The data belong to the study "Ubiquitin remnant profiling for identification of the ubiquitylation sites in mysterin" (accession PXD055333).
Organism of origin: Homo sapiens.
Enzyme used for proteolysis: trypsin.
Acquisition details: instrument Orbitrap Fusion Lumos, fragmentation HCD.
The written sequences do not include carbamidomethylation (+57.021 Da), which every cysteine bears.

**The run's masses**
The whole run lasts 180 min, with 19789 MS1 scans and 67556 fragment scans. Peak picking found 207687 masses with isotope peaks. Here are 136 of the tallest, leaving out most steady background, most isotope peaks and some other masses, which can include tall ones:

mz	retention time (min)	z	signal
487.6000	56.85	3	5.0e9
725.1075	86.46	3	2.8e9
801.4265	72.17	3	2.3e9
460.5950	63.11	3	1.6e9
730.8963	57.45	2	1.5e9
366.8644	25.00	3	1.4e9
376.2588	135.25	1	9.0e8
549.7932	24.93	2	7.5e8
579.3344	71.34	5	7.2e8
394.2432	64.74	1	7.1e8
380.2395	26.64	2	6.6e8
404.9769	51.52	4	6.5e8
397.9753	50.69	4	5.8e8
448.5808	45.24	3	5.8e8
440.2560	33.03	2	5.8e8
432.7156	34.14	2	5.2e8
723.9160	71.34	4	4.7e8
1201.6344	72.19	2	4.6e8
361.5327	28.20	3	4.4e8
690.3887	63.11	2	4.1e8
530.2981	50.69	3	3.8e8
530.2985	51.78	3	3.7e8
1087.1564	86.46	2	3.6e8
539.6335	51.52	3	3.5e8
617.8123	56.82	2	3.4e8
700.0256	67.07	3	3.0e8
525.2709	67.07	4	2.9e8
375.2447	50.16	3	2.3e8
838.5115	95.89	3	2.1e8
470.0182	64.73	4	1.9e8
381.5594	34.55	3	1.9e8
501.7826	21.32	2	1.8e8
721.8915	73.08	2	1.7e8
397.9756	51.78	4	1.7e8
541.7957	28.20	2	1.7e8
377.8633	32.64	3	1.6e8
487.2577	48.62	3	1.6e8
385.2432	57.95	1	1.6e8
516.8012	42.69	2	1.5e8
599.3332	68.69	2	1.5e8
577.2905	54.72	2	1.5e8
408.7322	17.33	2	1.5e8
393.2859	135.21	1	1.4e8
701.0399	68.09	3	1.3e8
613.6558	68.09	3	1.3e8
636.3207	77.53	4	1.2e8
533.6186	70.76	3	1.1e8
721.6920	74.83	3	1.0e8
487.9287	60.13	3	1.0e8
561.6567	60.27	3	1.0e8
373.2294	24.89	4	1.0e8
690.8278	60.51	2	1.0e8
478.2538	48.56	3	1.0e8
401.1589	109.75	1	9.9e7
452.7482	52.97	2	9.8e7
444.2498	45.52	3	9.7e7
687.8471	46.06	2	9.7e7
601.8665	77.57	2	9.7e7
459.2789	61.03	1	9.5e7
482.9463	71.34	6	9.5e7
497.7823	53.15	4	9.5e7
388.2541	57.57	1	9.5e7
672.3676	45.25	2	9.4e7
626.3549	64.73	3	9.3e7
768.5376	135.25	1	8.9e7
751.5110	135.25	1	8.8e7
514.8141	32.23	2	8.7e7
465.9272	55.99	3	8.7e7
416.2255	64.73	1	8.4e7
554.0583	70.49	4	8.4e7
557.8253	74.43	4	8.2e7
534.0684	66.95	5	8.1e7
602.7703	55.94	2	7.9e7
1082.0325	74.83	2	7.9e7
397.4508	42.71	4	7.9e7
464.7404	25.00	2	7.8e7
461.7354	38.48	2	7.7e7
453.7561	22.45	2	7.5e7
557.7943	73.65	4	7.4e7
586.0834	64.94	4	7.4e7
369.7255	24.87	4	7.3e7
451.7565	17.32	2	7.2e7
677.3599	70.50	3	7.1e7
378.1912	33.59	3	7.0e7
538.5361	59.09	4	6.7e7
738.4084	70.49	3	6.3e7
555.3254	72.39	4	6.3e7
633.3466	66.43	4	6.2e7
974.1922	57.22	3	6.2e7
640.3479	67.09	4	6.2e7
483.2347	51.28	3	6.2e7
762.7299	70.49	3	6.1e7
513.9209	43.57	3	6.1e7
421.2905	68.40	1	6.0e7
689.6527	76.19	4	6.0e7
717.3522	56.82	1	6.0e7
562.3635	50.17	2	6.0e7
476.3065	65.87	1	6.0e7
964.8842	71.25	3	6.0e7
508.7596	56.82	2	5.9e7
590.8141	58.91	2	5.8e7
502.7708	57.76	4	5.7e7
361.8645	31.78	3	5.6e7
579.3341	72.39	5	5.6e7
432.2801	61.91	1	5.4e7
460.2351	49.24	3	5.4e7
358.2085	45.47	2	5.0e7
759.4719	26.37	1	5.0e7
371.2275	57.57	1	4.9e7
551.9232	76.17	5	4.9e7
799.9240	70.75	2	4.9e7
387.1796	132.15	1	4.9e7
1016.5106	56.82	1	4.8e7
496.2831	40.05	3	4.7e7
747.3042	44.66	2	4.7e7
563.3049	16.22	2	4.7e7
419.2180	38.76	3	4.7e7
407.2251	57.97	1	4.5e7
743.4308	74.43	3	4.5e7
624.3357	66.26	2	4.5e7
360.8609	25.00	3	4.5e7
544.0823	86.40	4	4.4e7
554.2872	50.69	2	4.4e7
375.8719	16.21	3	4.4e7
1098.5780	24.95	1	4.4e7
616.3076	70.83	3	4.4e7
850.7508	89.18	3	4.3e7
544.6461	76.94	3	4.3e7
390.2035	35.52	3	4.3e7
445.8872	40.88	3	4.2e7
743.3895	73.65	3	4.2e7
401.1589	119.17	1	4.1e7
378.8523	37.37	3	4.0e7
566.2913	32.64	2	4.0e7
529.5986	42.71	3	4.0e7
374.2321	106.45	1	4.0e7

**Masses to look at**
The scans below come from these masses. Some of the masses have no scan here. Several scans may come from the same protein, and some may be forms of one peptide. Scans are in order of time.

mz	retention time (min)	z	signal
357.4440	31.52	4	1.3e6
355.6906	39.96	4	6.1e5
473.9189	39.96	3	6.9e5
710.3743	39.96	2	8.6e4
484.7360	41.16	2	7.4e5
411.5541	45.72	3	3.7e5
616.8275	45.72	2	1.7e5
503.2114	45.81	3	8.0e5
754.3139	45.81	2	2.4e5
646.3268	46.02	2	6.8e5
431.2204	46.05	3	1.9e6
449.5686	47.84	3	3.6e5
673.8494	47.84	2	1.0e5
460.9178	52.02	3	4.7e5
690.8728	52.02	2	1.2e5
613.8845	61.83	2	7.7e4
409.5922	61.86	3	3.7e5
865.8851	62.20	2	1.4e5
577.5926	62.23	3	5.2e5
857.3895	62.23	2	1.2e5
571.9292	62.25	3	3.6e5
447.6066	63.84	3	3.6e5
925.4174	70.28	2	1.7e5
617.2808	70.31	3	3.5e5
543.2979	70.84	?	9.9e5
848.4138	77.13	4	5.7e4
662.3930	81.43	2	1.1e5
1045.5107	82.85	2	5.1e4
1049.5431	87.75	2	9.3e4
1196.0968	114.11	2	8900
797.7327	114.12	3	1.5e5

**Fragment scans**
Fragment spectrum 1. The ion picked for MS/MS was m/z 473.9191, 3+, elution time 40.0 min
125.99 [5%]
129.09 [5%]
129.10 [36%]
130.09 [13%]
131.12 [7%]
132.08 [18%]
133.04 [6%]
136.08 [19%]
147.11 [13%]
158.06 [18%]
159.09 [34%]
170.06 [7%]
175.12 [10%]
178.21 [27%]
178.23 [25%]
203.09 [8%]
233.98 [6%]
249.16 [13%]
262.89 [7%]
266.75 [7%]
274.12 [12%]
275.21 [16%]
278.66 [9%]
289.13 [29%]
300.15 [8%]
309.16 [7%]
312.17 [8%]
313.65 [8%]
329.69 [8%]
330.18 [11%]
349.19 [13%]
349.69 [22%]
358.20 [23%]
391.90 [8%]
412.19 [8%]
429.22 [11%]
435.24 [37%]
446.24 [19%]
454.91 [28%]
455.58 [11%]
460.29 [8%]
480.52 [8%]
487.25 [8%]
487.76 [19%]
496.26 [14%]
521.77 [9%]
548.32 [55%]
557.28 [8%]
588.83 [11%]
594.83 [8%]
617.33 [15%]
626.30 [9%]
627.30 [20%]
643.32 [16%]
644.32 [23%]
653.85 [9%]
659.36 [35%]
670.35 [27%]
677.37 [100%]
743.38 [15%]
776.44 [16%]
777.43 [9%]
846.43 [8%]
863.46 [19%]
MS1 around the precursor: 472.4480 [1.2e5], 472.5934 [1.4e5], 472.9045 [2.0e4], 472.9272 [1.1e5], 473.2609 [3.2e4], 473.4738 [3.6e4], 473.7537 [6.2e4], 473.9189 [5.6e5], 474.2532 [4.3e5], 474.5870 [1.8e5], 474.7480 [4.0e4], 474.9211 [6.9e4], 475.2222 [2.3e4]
Assigned peaks:
| m/z | ion |
|---|---|
| 147.11 | y1 |
| 275.21 | y2 |
| 435.24 | y3 |
| 548.32 | y4 |
| 677.37 | y5 |
| 776.44 | y6 |
| 863.46 | y7 |
| 496.26 | y8(2+) |
| 617.33 | y9(2+) |
| 429.22 | b2 |
| 557.28 | b3 |
| 644.32 | b4 |
| 743.38 | b5 |
| 129.10 | y1-18 |
| 130.09 | y1-17 |
| 659.36 | y5-18 |
| 330.18 | y5-18(2+) |
| 846.43 | y7-17 |
| 487.25 | y8-18(2+) |
| 487.76 | y8-17(2+) |
| 412.19 | b2-17 |
| 626.30 | b4-18 |
| 627.30 | b4-17 |
| 313.65 | b4-18(2+) |
| 274.12 | internal-LC |
| 289.13 | internal-CK |
| 133.04 | immonium C(cam) |
| 159.09 | immonium W |
Sequence: WK(+114.04)QSVELCKK
Assignment confidence: 99%
Source protein: Clathrin heavy chain 1 (CLTC, Q00610)

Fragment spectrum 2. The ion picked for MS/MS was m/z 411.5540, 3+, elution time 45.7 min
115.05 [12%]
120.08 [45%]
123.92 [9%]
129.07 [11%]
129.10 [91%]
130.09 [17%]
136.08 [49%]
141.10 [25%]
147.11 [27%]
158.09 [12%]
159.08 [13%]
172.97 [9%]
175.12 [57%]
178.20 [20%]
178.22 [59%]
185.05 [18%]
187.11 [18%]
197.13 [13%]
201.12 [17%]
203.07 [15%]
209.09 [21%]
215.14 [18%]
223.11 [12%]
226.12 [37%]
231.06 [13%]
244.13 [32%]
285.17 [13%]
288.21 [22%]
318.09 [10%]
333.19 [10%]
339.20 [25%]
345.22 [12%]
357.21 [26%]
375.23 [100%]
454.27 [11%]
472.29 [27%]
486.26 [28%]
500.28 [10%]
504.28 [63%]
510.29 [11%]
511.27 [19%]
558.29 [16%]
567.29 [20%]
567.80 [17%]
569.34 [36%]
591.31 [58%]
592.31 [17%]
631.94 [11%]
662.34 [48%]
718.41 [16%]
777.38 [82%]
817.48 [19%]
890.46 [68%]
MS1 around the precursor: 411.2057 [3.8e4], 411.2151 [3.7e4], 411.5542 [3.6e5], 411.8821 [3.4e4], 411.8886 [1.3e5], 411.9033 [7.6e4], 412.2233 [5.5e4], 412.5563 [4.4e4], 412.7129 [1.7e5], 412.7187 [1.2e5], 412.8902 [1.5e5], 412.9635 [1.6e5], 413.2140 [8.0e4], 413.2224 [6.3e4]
Assigned peaks:
| m/z | ion |
|---|---|
| 175.12 | y1 |
| 288.21 | y2 |
| 375.23 | y3 |
| 504.28 | y4 |
| 591.31 | y5 |
| 662.34 | y6 |
| 777.38 | y7 |
| 890.46 | y8 |
| 567.29 | y10(2+) |
| 158.09 | y1-17 |
| 486.26 | y4-18 |
| 244.13 | y4-17(2+) |
| 558.29 | y10-18(2+) |
| 187.11 | a2 |
| 159.08 | internal-AS |
| 201.12 | internal-SL |
| 357.21 | internal-DKL |
Sequence: VDKLDASESLR
Assignment confidence: 99%
Source protein: Clathrin heavy chain 1 (CLTC, Q00610)

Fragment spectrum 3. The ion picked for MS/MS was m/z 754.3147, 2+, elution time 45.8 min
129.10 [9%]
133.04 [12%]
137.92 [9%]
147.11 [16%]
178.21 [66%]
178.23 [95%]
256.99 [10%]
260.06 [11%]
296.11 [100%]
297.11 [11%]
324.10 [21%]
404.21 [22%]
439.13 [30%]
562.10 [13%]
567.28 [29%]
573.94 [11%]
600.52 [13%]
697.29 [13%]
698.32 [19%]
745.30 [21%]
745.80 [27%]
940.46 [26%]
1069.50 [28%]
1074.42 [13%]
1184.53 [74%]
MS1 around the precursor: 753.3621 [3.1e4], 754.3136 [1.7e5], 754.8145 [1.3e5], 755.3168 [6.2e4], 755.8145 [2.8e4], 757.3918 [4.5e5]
Assigned peaks:
| m/z | ion |
|---|---|
| 147.11 | y1 |
| 404.21 | y4 |
| 567.28 | y5 |
| 698.32 | y6 |
| 940.46 | y7 |
| 1069.50 | y8 |
| 1184.53 | y9 |
| 324.10 | b2 |
| 439.13 | b3 |
| 129.10 | y1-18 |
| 133.04 | a1 |
| 296.11 | a2 |
| 745.30 | precursor-18(2+) |
| 745.80 | precursor-17(2+) |
Sequence: CYDEK(+114.04)MYDAAK
Assignment confidence: 99%
Source protein: Clathrin heavy chain 1 (CLTC, Q00610)

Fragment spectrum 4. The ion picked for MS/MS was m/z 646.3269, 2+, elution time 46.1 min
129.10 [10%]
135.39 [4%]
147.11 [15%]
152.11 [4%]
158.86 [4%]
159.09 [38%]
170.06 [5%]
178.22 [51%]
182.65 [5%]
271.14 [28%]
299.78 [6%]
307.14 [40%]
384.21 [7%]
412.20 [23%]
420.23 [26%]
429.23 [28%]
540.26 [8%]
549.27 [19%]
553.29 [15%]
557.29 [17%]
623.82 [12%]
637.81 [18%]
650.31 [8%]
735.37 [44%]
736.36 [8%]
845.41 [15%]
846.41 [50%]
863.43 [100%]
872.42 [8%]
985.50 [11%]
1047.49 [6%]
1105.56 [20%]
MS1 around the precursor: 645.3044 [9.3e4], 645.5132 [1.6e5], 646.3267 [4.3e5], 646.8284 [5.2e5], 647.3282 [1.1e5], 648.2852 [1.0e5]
Compared with scan 1, this peptide measures about 128.10 Da lighter. Shared peaks include that scan's b2, b3 and y1. Shifted by that mass, divided by the ion's charge: scan 1's y3 to 307.14 (y2 here), y4 to 420.23 (y3 here), y5 to 549.27 (y4 here), y7 to 735.37 (y6 here), y9(2+) to 553.29 (y8(2+) here).
Assigned peaks:
| m/z | ion |
|---|---|
| 147.11 | y1 |
| 307.14 | y2 |
| 420.23 | y3 |
| 549.27 | y4 |
| 735.37 | y6 |
| 863.43 | y7 |
| 1105.56 | y8 |
| 553.29 | y8(2+) |
| 429.23 | b2 |
| 557.29 | b3 |
| 872.42 | b6 |
| 985.50 | b7 |
| 129.10 | y1-18 |
| 845.41 | y7-18 |
| 846.41 | y7-17 |
| 412.20 | b2-17 |
| 540.26 | b3-17 |
| 637.81 | precursor-17(2+) |
| 159.09 | immonium W |
Sequence: WK(+114.04)QSVELCK
Assignment confidence: 99%
Source protein: Clathrin heavy chain 1 (CLTC, Q00610)

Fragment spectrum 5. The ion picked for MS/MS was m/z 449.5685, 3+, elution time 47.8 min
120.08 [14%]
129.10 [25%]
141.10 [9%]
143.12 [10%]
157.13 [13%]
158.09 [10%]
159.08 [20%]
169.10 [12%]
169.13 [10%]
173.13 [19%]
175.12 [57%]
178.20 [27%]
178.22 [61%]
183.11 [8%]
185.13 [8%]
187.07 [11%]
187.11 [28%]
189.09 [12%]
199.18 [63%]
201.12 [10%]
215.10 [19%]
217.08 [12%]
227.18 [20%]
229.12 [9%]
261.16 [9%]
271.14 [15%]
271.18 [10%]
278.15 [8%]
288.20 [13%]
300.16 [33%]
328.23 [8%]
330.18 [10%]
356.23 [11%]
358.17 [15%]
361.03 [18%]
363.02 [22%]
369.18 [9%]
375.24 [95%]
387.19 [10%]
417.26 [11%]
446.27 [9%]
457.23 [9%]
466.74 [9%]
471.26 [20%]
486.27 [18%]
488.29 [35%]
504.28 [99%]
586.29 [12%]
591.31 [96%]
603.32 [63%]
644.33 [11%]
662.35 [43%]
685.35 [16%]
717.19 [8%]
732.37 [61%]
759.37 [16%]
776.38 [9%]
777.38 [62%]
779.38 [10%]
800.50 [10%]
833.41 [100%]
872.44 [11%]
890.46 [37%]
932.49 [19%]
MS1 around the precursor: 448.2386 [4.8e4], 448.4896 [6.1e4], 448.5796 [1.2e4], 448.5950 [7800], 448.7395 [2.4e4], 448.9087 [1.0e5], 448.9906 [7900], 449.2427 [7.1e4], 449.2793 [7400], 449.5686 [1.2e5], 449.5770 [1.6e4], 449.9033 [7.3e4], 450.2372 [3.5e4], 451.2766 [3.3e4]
Against scan 2, this peptide measures about 114.04 Da heavier. Recurring here: scan 2's y1, y2, y3, y4, y5, y6, y7 and y8.
Assigned peaks:
| m/z | ion |
|---|---|
| 175.12 | y1 |
| 288.20 | y2 |
| 375.24 | y3 |
| 504.28 | y4 |
| 591.31 | y5 |
| 662.35 | y6 |
| 777.38 | y7 |
| 890.46 | y8 |
| 215.10 | b2 |
| 229.12 | b3(2+) |
| 685.35 | b5 |
| 158.09 | y1-17 |
| 271.18 | y2-17 |
| 486.27 | y4-18 |
| 644.33 | y6-18 |
| 759.37 | y7-18 |
| 872.44 | y8-18 |
| 187.11 | a2 |
| 159.08 | internal-AS |
| 173.13 | internal-SL-28 |
| 183.11 | internal-SL-18 |
| 187.07 | internal-DA |
| 189.09 | internal-SE-28 |
| 201.12 | internal-SL |
| 217.08 | internal-SE |
| 300.16 | internal-LDA |
| 328.23 | internal-K(+114.04)L-28 |
| 330.18 | internal-DK(+114.04)-28 |
| 356.23 | internal-K(+114.04)L |
| 358.17 | internal-DK(+114.04) |
| 387.19 | internal-LDAS |
| 586.29 | internal-DK(+114.04)LD |
Sequence: VDK(+114.04)LDASESLR
Assignment confidence: 99%
Source protein: Clathrin heavy chain 1 (CLTC, Q00610)

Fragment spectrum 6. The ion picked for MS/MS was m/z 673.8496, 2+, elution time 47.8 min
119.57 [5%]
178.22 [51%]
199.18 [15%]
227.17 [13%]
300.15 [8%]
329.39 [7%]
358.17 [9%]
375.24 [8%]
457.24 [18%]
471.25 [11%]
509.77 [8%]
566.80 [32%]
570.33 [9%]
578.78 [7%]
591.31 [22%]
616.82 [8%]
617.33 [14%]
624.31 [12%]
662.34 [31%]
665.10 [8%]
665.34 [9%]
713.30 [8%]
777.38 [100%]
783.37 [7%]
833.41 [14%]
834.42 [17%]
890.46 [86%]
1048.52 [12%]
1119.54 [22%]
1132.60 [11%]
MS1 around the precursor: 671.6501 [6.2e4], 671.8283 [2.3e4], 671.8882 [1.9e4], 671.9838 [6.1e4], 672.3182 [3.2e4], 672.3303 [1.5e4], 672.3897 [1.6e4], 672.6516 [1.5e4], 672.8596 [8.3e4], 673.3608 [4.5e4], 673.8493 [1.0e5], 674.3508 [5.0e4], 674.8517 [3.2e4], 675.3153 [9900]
Same neutral mass as scan 5, in a different charge state and at about the same time. Recurring here: that scan's y3, y5, y6, y7 and y8.
Assigned peaks:
| m/z | ion |
|---|---|
| 375.24 | y3 |
| 591.31 | y5 |
| 662.34 | y6 |
| 777.38 | y7 |
| 890.46 | y8 |
| 1132.60 | y9 |
| 566.80 | y9(2+) |
| 624.31 | y10(2+) |
| 457.24 | b3 |
| 570.33 | b4 |
| 665.34 | precursor-17(2+) |
| 300.15 | internal-LDA |
| 358.17 | internal-DK(+114.04) |
| 471.25 | internal-DK(+114.04)L |
Sequence: VDK(+114.04)LDASESLR
Assignment confidence: 99%
Source protein: Clathrin heavy chain 1 (CLTC, Q00610)

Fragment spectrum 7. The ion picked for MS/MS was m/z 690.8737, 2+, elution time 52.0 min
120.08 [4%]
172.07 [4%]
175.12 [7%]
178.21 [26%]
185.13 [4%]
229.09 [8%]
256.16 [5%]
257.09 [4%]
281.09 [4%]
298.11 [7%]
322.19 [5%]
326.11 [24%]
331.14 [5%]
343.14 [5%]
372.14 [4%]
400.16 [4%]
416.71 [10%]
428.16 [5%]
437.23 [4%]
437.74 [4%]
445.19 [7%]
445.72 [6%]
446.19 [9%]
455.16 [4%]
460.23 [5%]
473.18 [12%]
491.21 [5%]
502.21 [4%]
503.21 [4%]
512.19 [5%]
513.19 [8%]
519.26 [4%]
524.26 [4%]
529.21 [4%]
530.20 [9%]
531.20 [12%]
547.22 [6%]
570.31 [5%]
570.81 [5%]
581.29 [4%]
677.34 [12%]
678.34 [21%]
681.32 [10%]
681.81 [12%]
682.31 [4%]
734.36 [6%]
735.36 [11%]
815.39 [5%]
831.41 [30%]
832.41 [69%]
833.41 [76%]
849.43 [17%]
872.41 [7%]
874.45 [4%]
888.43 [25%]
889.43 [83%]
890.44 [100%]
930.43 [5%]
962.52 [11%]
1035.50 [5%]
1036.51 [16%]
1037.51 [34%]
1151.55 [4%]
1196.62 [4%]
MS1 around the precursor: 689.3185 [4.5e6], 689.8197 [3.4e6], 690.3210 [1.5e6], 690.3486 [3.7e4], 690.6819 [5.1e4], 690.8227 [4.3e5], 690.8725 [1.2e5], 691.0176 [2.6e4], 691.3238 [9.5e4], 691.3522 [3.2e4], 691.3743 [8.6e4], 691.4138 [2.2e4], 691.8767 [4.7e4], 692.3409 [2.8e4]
Assigned peaks:
| m/z | ion |
|---|---|
| 175.12 | y1 |
| 460.23 | y4 |
| 849.43 | y6 |
| 962.52 | y7 |
| 1196.62 | y9 |
| 185.13 | b2 |
| 256.16 | b3 |
| 832.41 | y6-17 |
| 416.71 | y6-17(2+) |
| 120.08 | immonium F |
Sequence: IAAYLFK(+114.04)GNNR
Assignment confidence: 99%
Source protein: Clathrin heavy chain 1 (CLTC, Q00610)
Probable second peptide in the scan: GGGGNFGPGPGSNFR (2+), giving b3 172.07, b4 229.09, y2 322.19, b5 343.14, b7 547.22, y6 677.34, y7 734.36, y8 831.41, y9 888.43, y10 1035.50

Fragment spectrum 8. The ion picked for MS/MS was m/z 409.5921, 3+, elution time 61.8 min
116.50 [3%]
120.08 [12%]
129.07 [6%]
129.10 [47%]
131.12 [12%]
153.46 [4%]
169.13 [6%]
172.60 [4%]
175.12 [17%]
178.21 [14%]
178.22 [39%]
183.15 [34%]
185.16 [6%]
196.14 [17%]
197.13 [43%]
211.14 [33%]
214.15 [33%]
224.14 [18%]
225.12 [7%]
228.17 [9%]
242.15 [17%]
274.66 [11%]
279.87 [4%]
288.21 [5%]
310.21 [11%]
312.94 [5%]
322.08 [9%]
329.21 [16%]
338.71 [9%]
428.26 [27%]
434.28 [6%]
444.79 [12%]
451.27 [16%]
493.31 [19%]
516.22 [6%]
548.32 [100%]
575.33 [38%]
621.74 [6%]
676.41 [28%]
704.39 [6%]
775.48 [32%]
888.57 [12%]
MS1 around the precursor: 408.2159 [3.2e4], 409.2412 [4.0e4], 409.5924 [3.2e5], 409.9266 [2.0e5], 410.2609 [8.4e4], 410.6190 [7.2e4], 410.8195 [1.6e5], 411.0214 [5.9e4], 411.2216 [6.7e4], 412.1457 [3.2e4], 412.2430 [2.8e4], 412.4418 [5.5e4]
Assigned peaks:
| m/z | ion |
|---|---|
| 175.12 | y1 |
| 288.21 | y2 |
| 451.27 | y3 |
| 548.32 | y4 |
| 274.66 | y4(2+) |
| 676.41 | y5 |
| 338.71 | y5(2+) |
| 775.48 | y6 |
| 888.57 | y7 |
| 444.79 | y7(2+) |
| 493.31 | y8(2+) |
| 329.21 | y8(3+) |
| 242.15 | b2 |
| 224.14 | b2-18 |
| 225.12 | b2-17 |
| 434.28 | b4-18 |
| 214.15 | a2 |
| 183.15 | internal-LP-28 |
| 211.14 | internal-LP |
| 310.21 | internal-PLV |
Sequence: QLPLVKPYLR
Assignment confidence: 99%
Source protein: Clathrin heavy chain 1 (CLTC, Q00610) (or a close relative)

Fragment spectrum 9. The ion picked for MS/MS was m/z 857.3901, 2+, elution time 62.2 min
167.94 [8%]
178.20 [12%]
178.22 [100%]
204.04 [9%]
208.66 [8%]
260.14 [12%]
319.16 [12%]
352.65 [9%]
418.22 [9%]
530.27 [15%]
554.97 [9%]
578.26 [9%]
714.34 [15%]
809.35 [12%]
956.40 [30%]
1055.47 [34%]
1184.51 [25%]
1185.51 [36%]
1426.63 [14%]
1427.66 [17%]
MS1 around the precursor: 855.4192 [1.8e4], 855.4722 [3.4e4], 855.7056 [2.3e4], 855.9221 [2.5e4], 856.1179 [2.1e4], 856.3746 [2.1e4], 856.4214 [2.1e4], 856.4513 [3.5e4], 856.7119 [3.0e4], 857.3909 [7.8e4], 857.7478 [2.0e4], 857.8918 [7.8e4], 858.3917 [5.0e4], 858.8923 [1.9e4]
Assigned peaks:
| m/z | ion |
|---|---|
| 319.16 | y3 |
| 578.26 | y5 |
| 956.40 | y8 |
| 1055.47 | y9 |
| 1184.51 | y10 |
| 1426.63 | y11 |
| 530.27 | b3 |
| 260.14 | a2 |
Sequence: TWK(+114.04)EVCFACVDGK
Assignment confidence: 99%
Source protein: Clathrin heavy chain 1 (CLTC, Q00610)

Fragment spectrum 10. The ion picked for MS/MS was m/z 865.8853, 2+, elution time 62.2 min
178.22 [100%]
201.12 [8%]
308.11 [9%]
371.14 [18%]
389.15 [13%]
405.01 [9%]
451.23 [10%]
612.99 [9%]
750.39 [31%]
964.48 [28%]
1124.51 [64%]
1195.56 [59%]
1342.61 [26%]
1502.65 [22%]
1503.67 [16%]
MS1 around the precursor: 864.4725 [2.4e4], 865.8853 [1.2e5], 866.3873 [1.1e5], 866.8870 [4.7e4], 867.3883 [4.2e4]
Assigned peaks:
| m/z | ion |
|---|---|
| 451.23 | y3 |
| 750.39 | y5 |
| 964.48 | y7 |
| 1124.51 | y8 |
| 1195.56 | y9 |
| 1342.61 | y10 |
| 1502.65 | y11 |
| 389.15 | b3 |
| 371.14 | b3-18 |
| 201.12 | a2 |
| 308.11 | internal-CF |
Sequence: EVCFACVDGK(+114.04)EFR
Assignment confidence: 99%
Source protein: Clathrin heavy chain 1 (CLTC, Q00610)

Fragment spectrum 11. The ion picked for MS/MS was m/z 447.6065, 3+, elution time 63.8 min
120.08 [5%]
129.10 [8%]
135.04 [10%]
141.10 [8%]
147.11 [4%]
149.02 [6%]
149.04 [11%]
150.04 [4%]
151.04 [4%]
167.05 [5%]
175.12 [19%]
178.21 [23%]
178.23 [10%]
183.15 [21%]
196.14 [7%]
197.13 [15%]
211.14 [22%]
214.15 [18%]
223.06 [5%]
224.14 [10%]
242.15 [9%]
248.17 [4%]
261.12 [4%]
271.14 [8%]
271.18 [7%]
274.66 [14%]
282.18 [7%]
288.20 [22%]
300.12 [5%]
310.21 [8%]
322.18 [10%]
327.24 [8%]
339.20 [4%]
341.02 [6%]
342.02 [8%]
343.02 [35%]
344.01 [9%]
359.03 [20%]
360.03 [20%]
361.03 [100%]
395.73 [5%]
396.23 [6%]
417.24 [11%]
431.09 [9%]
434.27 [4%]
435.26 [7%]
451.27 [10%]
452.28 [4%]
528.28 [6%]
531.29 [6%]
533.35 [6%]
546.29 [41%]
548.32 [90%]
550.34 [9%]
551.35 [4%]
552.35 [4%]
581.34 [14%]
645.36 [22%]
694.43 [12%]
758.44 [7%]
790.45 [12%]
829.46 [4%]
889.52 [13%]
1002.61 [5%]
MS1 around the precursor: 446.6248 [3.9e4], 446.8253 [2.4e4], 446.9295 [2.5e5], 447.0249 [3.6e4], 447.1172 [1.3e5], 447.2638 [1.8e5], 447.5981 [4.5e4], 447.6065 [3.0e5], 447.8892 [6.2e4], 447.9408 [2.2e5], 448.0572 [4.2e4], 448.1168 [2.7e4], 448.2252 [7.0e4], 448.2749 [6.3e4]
Relative to scan 8, the neutral mass is about 114.04 Da heavier. The peaks in common include that scan's b2, y1, y2, y3, y4 and y4(2+). Moved by the same mass, divided by the ion's charge: that scan's y5 to 790.45, y5(2+) to 395.73, y6 to 889.52, y7 to 1002.61, y8(2+) to 550.34.
Assigned peaks:
| m/z | ion |
|---|---|
| 175.12 | y1 |
| 288.20 | y2 |
| 451.27 | y3 |
| 548.32 | y4 |
| 274.66 | y4(2+) |
| 790.45 | y5 |
| 395.73 | y5(2+) |
| 889.52 | y6 |
| 1002.61 | y7 |
| 550.34 | y8(2+) |
| 242.15 | b2 |
| 339.20 | b3 |
| 452.28 | b4 |
| 551.35 | b5 |
| 271.18 | y2-17 |
| 531.29 | y4-17 |
| 224.14 | b2-18 |
| 322.18 | b3-17 |
| 434.27 | b4-18 |
| 435.26 | b4-17 |
| 533.35 | b5-18 |
| 214.15 | a2 |
| 310.21 | internal-PLV |
| 552.35 | internal-PLVK(+114.04) |
Sequence: QLPLVK(+114.04)PYLR
Assignment confidence: 99%
Source protein: Clathrin heavy chain 1 (CLTC, Q00610) (or a close relative)

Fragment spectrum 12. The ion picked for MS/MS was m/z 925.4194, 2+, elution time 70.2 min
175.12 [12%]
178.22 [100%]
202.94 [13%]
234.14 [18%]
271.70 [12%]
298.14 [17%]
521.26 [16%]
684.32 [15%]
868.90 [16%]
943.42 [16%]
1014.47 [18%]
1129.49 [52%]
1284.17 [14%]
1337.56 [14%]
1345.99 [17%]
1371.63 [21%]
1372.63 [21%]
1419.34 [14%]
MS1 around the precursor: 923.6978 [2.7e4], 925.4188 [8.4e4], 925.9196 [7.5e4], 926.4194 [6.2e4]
Assigned peaks:
| m/z | ion |
|---|---|
| 234.14 | y2 |
| 521.26 | y5 |
| 684.32 | y6 |
| 943.42 | y8 |
| 1129.49 | y10 |
| 1371.63 | y11 |
| 298.14 | b3-18 |
| 1372.63 | y11+i |
Sequence: DSLYK(+114.04)DAMQYASESK
Assignment confidence: 99%
Source protein: Clathrin heavy chain 1 (CLTC, Q00610)

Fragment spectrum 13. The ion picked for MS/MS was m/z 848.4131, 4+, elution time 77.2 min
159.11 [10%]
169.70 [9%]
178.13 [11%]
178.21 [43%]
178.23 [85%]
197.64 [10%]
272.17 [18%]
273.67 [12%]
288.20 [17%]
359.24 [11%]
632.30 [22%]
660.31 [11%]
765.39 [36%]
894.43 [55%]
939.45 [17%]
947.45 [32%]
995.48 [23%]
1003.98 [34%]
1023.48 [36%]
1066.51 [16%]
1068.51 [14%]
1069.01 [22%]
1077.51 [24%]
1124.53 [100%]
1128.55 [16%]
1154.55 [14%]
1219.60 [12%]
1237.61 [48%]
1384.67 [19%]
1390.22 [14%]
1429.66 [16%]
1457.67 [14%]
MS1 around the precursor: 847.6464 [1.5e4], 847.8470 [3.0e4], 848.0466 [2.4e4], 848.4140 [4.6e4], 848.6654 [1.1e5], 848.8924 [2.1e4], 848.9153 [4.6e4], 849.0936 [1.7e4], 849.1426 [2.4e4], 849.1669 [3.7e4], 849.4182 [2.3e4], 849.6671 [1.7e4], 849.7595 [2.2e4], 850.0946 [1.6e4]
Assigned peaks:
| m/z | ion |
|---|---|
| 288.20 | y2 |
| 359.24 | y3 |
| 765.39 | y6 |
| 894.43 | y7 |
| 1023.48 | y8 |
| 1124.53 | y9 |
| 1237.61 | y10 |
| 1384.67 | y11 |
| 947.45 | b16(2+) |
| 1003.98 | b17(2+) |
| 1077.51 | b18(2+) |
| 1219.60 | y10-18 |
| 660.31 | b11-17(2+) |
| 995.48 | b17-17(2+) |
| 1068.51 | b18-18(2+) |
| 1069.01 | b18-17(2+) |
| 159.11 | a2 |
Sequence: SVQNHNNK(+114.04)SVNESLNNLFITEEDYQALR
Assignment confidence: 90%
Source protein: Clathrin heavy chain 1 (CLTC, Q00610)

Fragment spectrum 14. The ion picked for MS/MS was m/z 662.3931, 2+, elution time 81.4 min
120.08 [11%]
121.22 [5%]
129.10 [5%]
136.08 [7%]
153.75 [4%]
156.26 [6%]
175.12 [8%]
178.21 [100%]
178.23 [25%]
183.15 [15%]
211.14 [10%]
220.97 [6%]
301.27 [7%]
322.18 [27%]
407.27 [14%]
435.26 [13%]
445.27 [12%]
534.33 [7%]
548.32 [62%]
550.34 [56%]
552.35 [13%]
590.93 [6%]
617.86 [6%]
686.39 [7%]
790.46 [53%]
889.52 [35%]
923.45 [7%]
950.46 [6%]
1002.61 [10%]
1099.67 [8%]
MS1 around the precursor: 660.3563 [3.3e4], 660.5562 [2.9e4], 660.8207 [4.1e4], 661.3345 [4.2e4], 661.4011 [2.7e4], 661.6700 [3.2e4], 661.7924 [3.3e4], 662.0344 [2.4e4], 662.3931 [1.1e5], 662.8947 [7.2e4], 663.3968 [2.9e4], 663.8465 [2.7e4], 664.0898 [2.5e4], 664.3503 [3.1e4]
Against scan 11, the neutral mass is about 17.03 Da lighter. The peaks in common include that scan's y1, y4, y5, y6, y7 and y8(2+). Moved by the same mass: scan 11's b3 to 322.18, b4 to 435.26, b5 to 534.33.
Assigned peaks:
| m/z | ion |
|---|---|
| 175.12 | y1 |
| 548.32 | y4 |
| 790.46 | y5 |
| 889.52 | y6 |
| 445.27 | y6(2+) |
| 1002.61 | y7 |
| 1099.67 | y8 |
| 550.34 | y8(2+) |
| 322.18 | b3 |
| 435.26 | b4 |
| 534.33 | b5 |
| 407.27 | a4 |
| 183.15 | internal-LP-28 |
| 211.14 | internal-LP |
| 552.35 | internal-PLVK(+114.04) |
| 136.08 | immonium Y |
Sequence: (-17.03)-QLPLVK(+114.04)PYLR
Assignment confidence: 99%
Source protein: Clathrin heavy chain 1 (CLTC, Q00610) (or a close relative)

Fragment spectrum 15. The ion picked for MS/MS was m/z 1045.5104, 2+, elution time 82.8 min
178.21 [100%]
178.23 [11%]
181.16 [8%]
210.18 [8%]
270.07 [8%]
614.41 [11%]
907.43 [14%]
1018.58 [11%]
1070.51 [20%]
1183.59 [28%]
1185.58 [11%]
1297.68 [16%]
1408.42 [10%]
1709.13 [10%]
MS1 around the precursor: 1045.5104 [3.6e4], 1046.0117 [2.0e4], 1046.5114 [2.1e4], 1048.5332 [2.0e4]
Assigned peaks:
| m/z | ion |
|---|---|
| 1070.51 | y9 |
| 907.43 | b7 |
| 1183.59 | b9 |
Sequence: MYDAAK(+114.04)LLYNNVSNFGR
Assignment confidence: 60%
Close rivals: anything else - 40%
Source protein: Clathrin heavy chain 1 (CLTC, Q00610), if the peptide is right

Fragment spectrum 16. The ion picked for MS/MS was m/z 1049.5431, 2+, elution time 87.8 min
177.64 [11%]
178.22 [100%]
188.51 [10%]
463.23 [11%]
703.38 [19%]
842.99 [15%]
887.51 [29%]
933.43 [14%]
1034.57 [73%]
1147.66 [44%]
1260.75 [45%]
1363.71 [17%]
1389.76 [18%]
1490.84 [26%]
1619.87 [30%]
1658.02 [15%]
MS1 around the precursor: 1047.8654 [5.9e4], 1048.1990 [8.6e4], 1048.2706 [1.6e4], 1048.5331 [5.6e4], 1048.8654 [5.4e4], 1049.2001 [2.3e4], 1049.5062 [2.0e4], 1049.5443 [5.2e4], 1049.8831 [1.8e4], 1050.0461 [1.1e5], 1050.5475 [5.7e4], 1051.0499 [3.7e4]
Assigned peaks:
| m/z | ion |
|---|---|
| 703.38 | y5 |
| 887.51 | y7 |
| 1034.57 | y8 |
| 1147.66 | y9 |
| 1260.75 | y10 |
| 1490.84 | y12 |
| 1619.87 | y13 |
| 933.43 | b8-18 |
Sequence: ESYVETELIFALAK(+114.04)TNR
Assignment confidence: 99%
Source protein: Clathrin heavy chain 1 (CLTC, Q00610)

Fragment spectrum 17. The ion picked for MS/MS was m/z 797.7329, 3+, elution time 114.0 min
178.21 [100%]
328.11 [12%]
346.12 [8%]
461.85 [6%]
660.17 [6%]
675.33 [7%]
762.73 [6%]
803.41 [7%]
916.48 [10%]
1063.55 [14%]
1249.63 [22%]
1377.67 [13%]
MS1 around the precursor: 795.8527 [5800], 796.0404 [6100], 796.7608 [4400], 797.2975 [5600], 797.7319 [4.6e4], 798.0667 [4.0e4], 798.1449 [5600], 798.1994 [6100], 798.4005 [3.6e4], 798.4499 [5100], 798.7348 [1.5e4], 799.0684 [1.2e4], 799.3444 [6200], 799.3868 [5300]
Assigned peaks:
| m/z | ion |
|---|---|
| 675.33 | y4 |
| 803.41 | y5 |
| 916.48 | y6 |
| 1063.55 | y7 |
| 1249.63 | y8 |
| 1377.67 | y9 |
| 346.12 | b3 |
| 328.11 | b3-18 |
Sequence: DTELAEELLQWFLQEEK(+114.04)R
Assignment confidence: 90%
Source protein: Clathrin heavy chain 1 (CLTC, Q00610)

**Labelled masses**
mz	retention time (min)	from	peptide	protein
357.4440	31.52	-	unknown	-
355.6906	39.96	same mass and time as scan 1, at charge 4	WK(+114.04)QSVELCKK	CLTC
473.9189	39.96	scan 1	WK(+114.04)QSVELCKK	CLTC
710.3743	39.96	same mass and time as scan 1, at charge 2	WK(+114.04)QSVELCKK	CLTC
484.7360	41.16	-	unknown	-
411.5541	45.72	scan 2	VDKLDASESLR	CLTC
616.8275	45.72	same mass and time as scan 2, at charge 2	VDKLDASESLR	CLTC
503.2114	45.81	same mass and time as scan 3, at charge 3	CYDEK(+114.04)MYDAAK	CLTC
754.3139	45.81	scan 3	CYDEK(+114.04)MYDAAK	CLTC
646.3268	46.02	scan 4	WK(+114.04)QSVELCK	CLTC
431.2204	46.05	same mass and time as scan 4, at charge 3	WK(+114.04)QSVELCK	CLTC
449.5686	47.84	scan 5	VDK(+114.04)LDASESLR	CLTC
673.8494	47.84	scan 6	VDK(+114.04)LDASESLR	CLTC
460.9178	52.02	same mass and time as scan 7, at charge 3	IAAYLFK(+114.04)GNNR	CLTC
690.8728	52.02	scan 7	IAAYLFK(+114.04)GNNR	CLTC
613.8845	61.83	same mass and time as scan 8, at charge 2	QLPLVKPYLR	CLTC (or a close relative)
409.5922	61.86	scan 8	QLPLVKPYLR	CLTC (or a close relative)
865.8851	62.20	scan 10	EVCFACVDGK(+114.04)EFR	CLTC
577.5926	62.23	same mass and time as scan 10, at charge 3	EVCFACVDGK(+114.04)EFR	CLTC
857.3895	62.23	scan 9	TWK(+114.04)EVCFACVDGK	CLTC
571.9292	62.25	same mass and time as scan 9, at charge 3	TWK(+114.04)EVCFACVDGK	CLTC
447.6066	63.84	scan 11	QLPLVK(+114.04)PYLR	CLTC (or a close relative)
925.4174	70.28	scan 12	DSLYK(+114.04)DAMQYASESK	CLTC
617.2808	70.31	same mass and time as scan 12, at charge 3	DSLYK(+114.04)DAMQYASESK	CLTC
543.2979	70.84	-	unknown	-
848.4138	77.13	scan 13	SVQNHNNK(+114.04)SVNESLNNLFITEEDYQALR	CLTC
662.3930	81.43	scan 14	(-17.03)-QLPLVK(+114.04)PYLR	CLTC (or a close relative)
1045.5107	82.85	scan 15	MYDAAK(+114.04)LLYNNVSNFGR (uncertain)	CLTC, if the peptide is right
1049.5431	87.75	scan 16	ESYVETELIFALAK(+114.04)TNR	CLTC
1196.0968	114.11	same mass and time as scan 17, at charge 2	DTELAEELLQWFLQEEK(+114.04)R	CLTC
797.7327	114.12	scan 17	DTELAEELLQWFLQEEK(+114.04)R	CLTC

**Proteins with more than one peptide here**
- Scans 1, 2, 3, 4, 5, 6, 7, 8, 9, 10, 11, 12, 13, 14, 16 and 17: 12 peptides of Clathrin heavy chain 1 (CLTC, Q00610). These scans cover residues 1166-1182, 1205-1215, 1252-1267, 1444-1481, 1510-1563 and 1610-1620 of its 1675 residues. 1 of the peptides could also come from a close relative. Scan 15 may belong here too.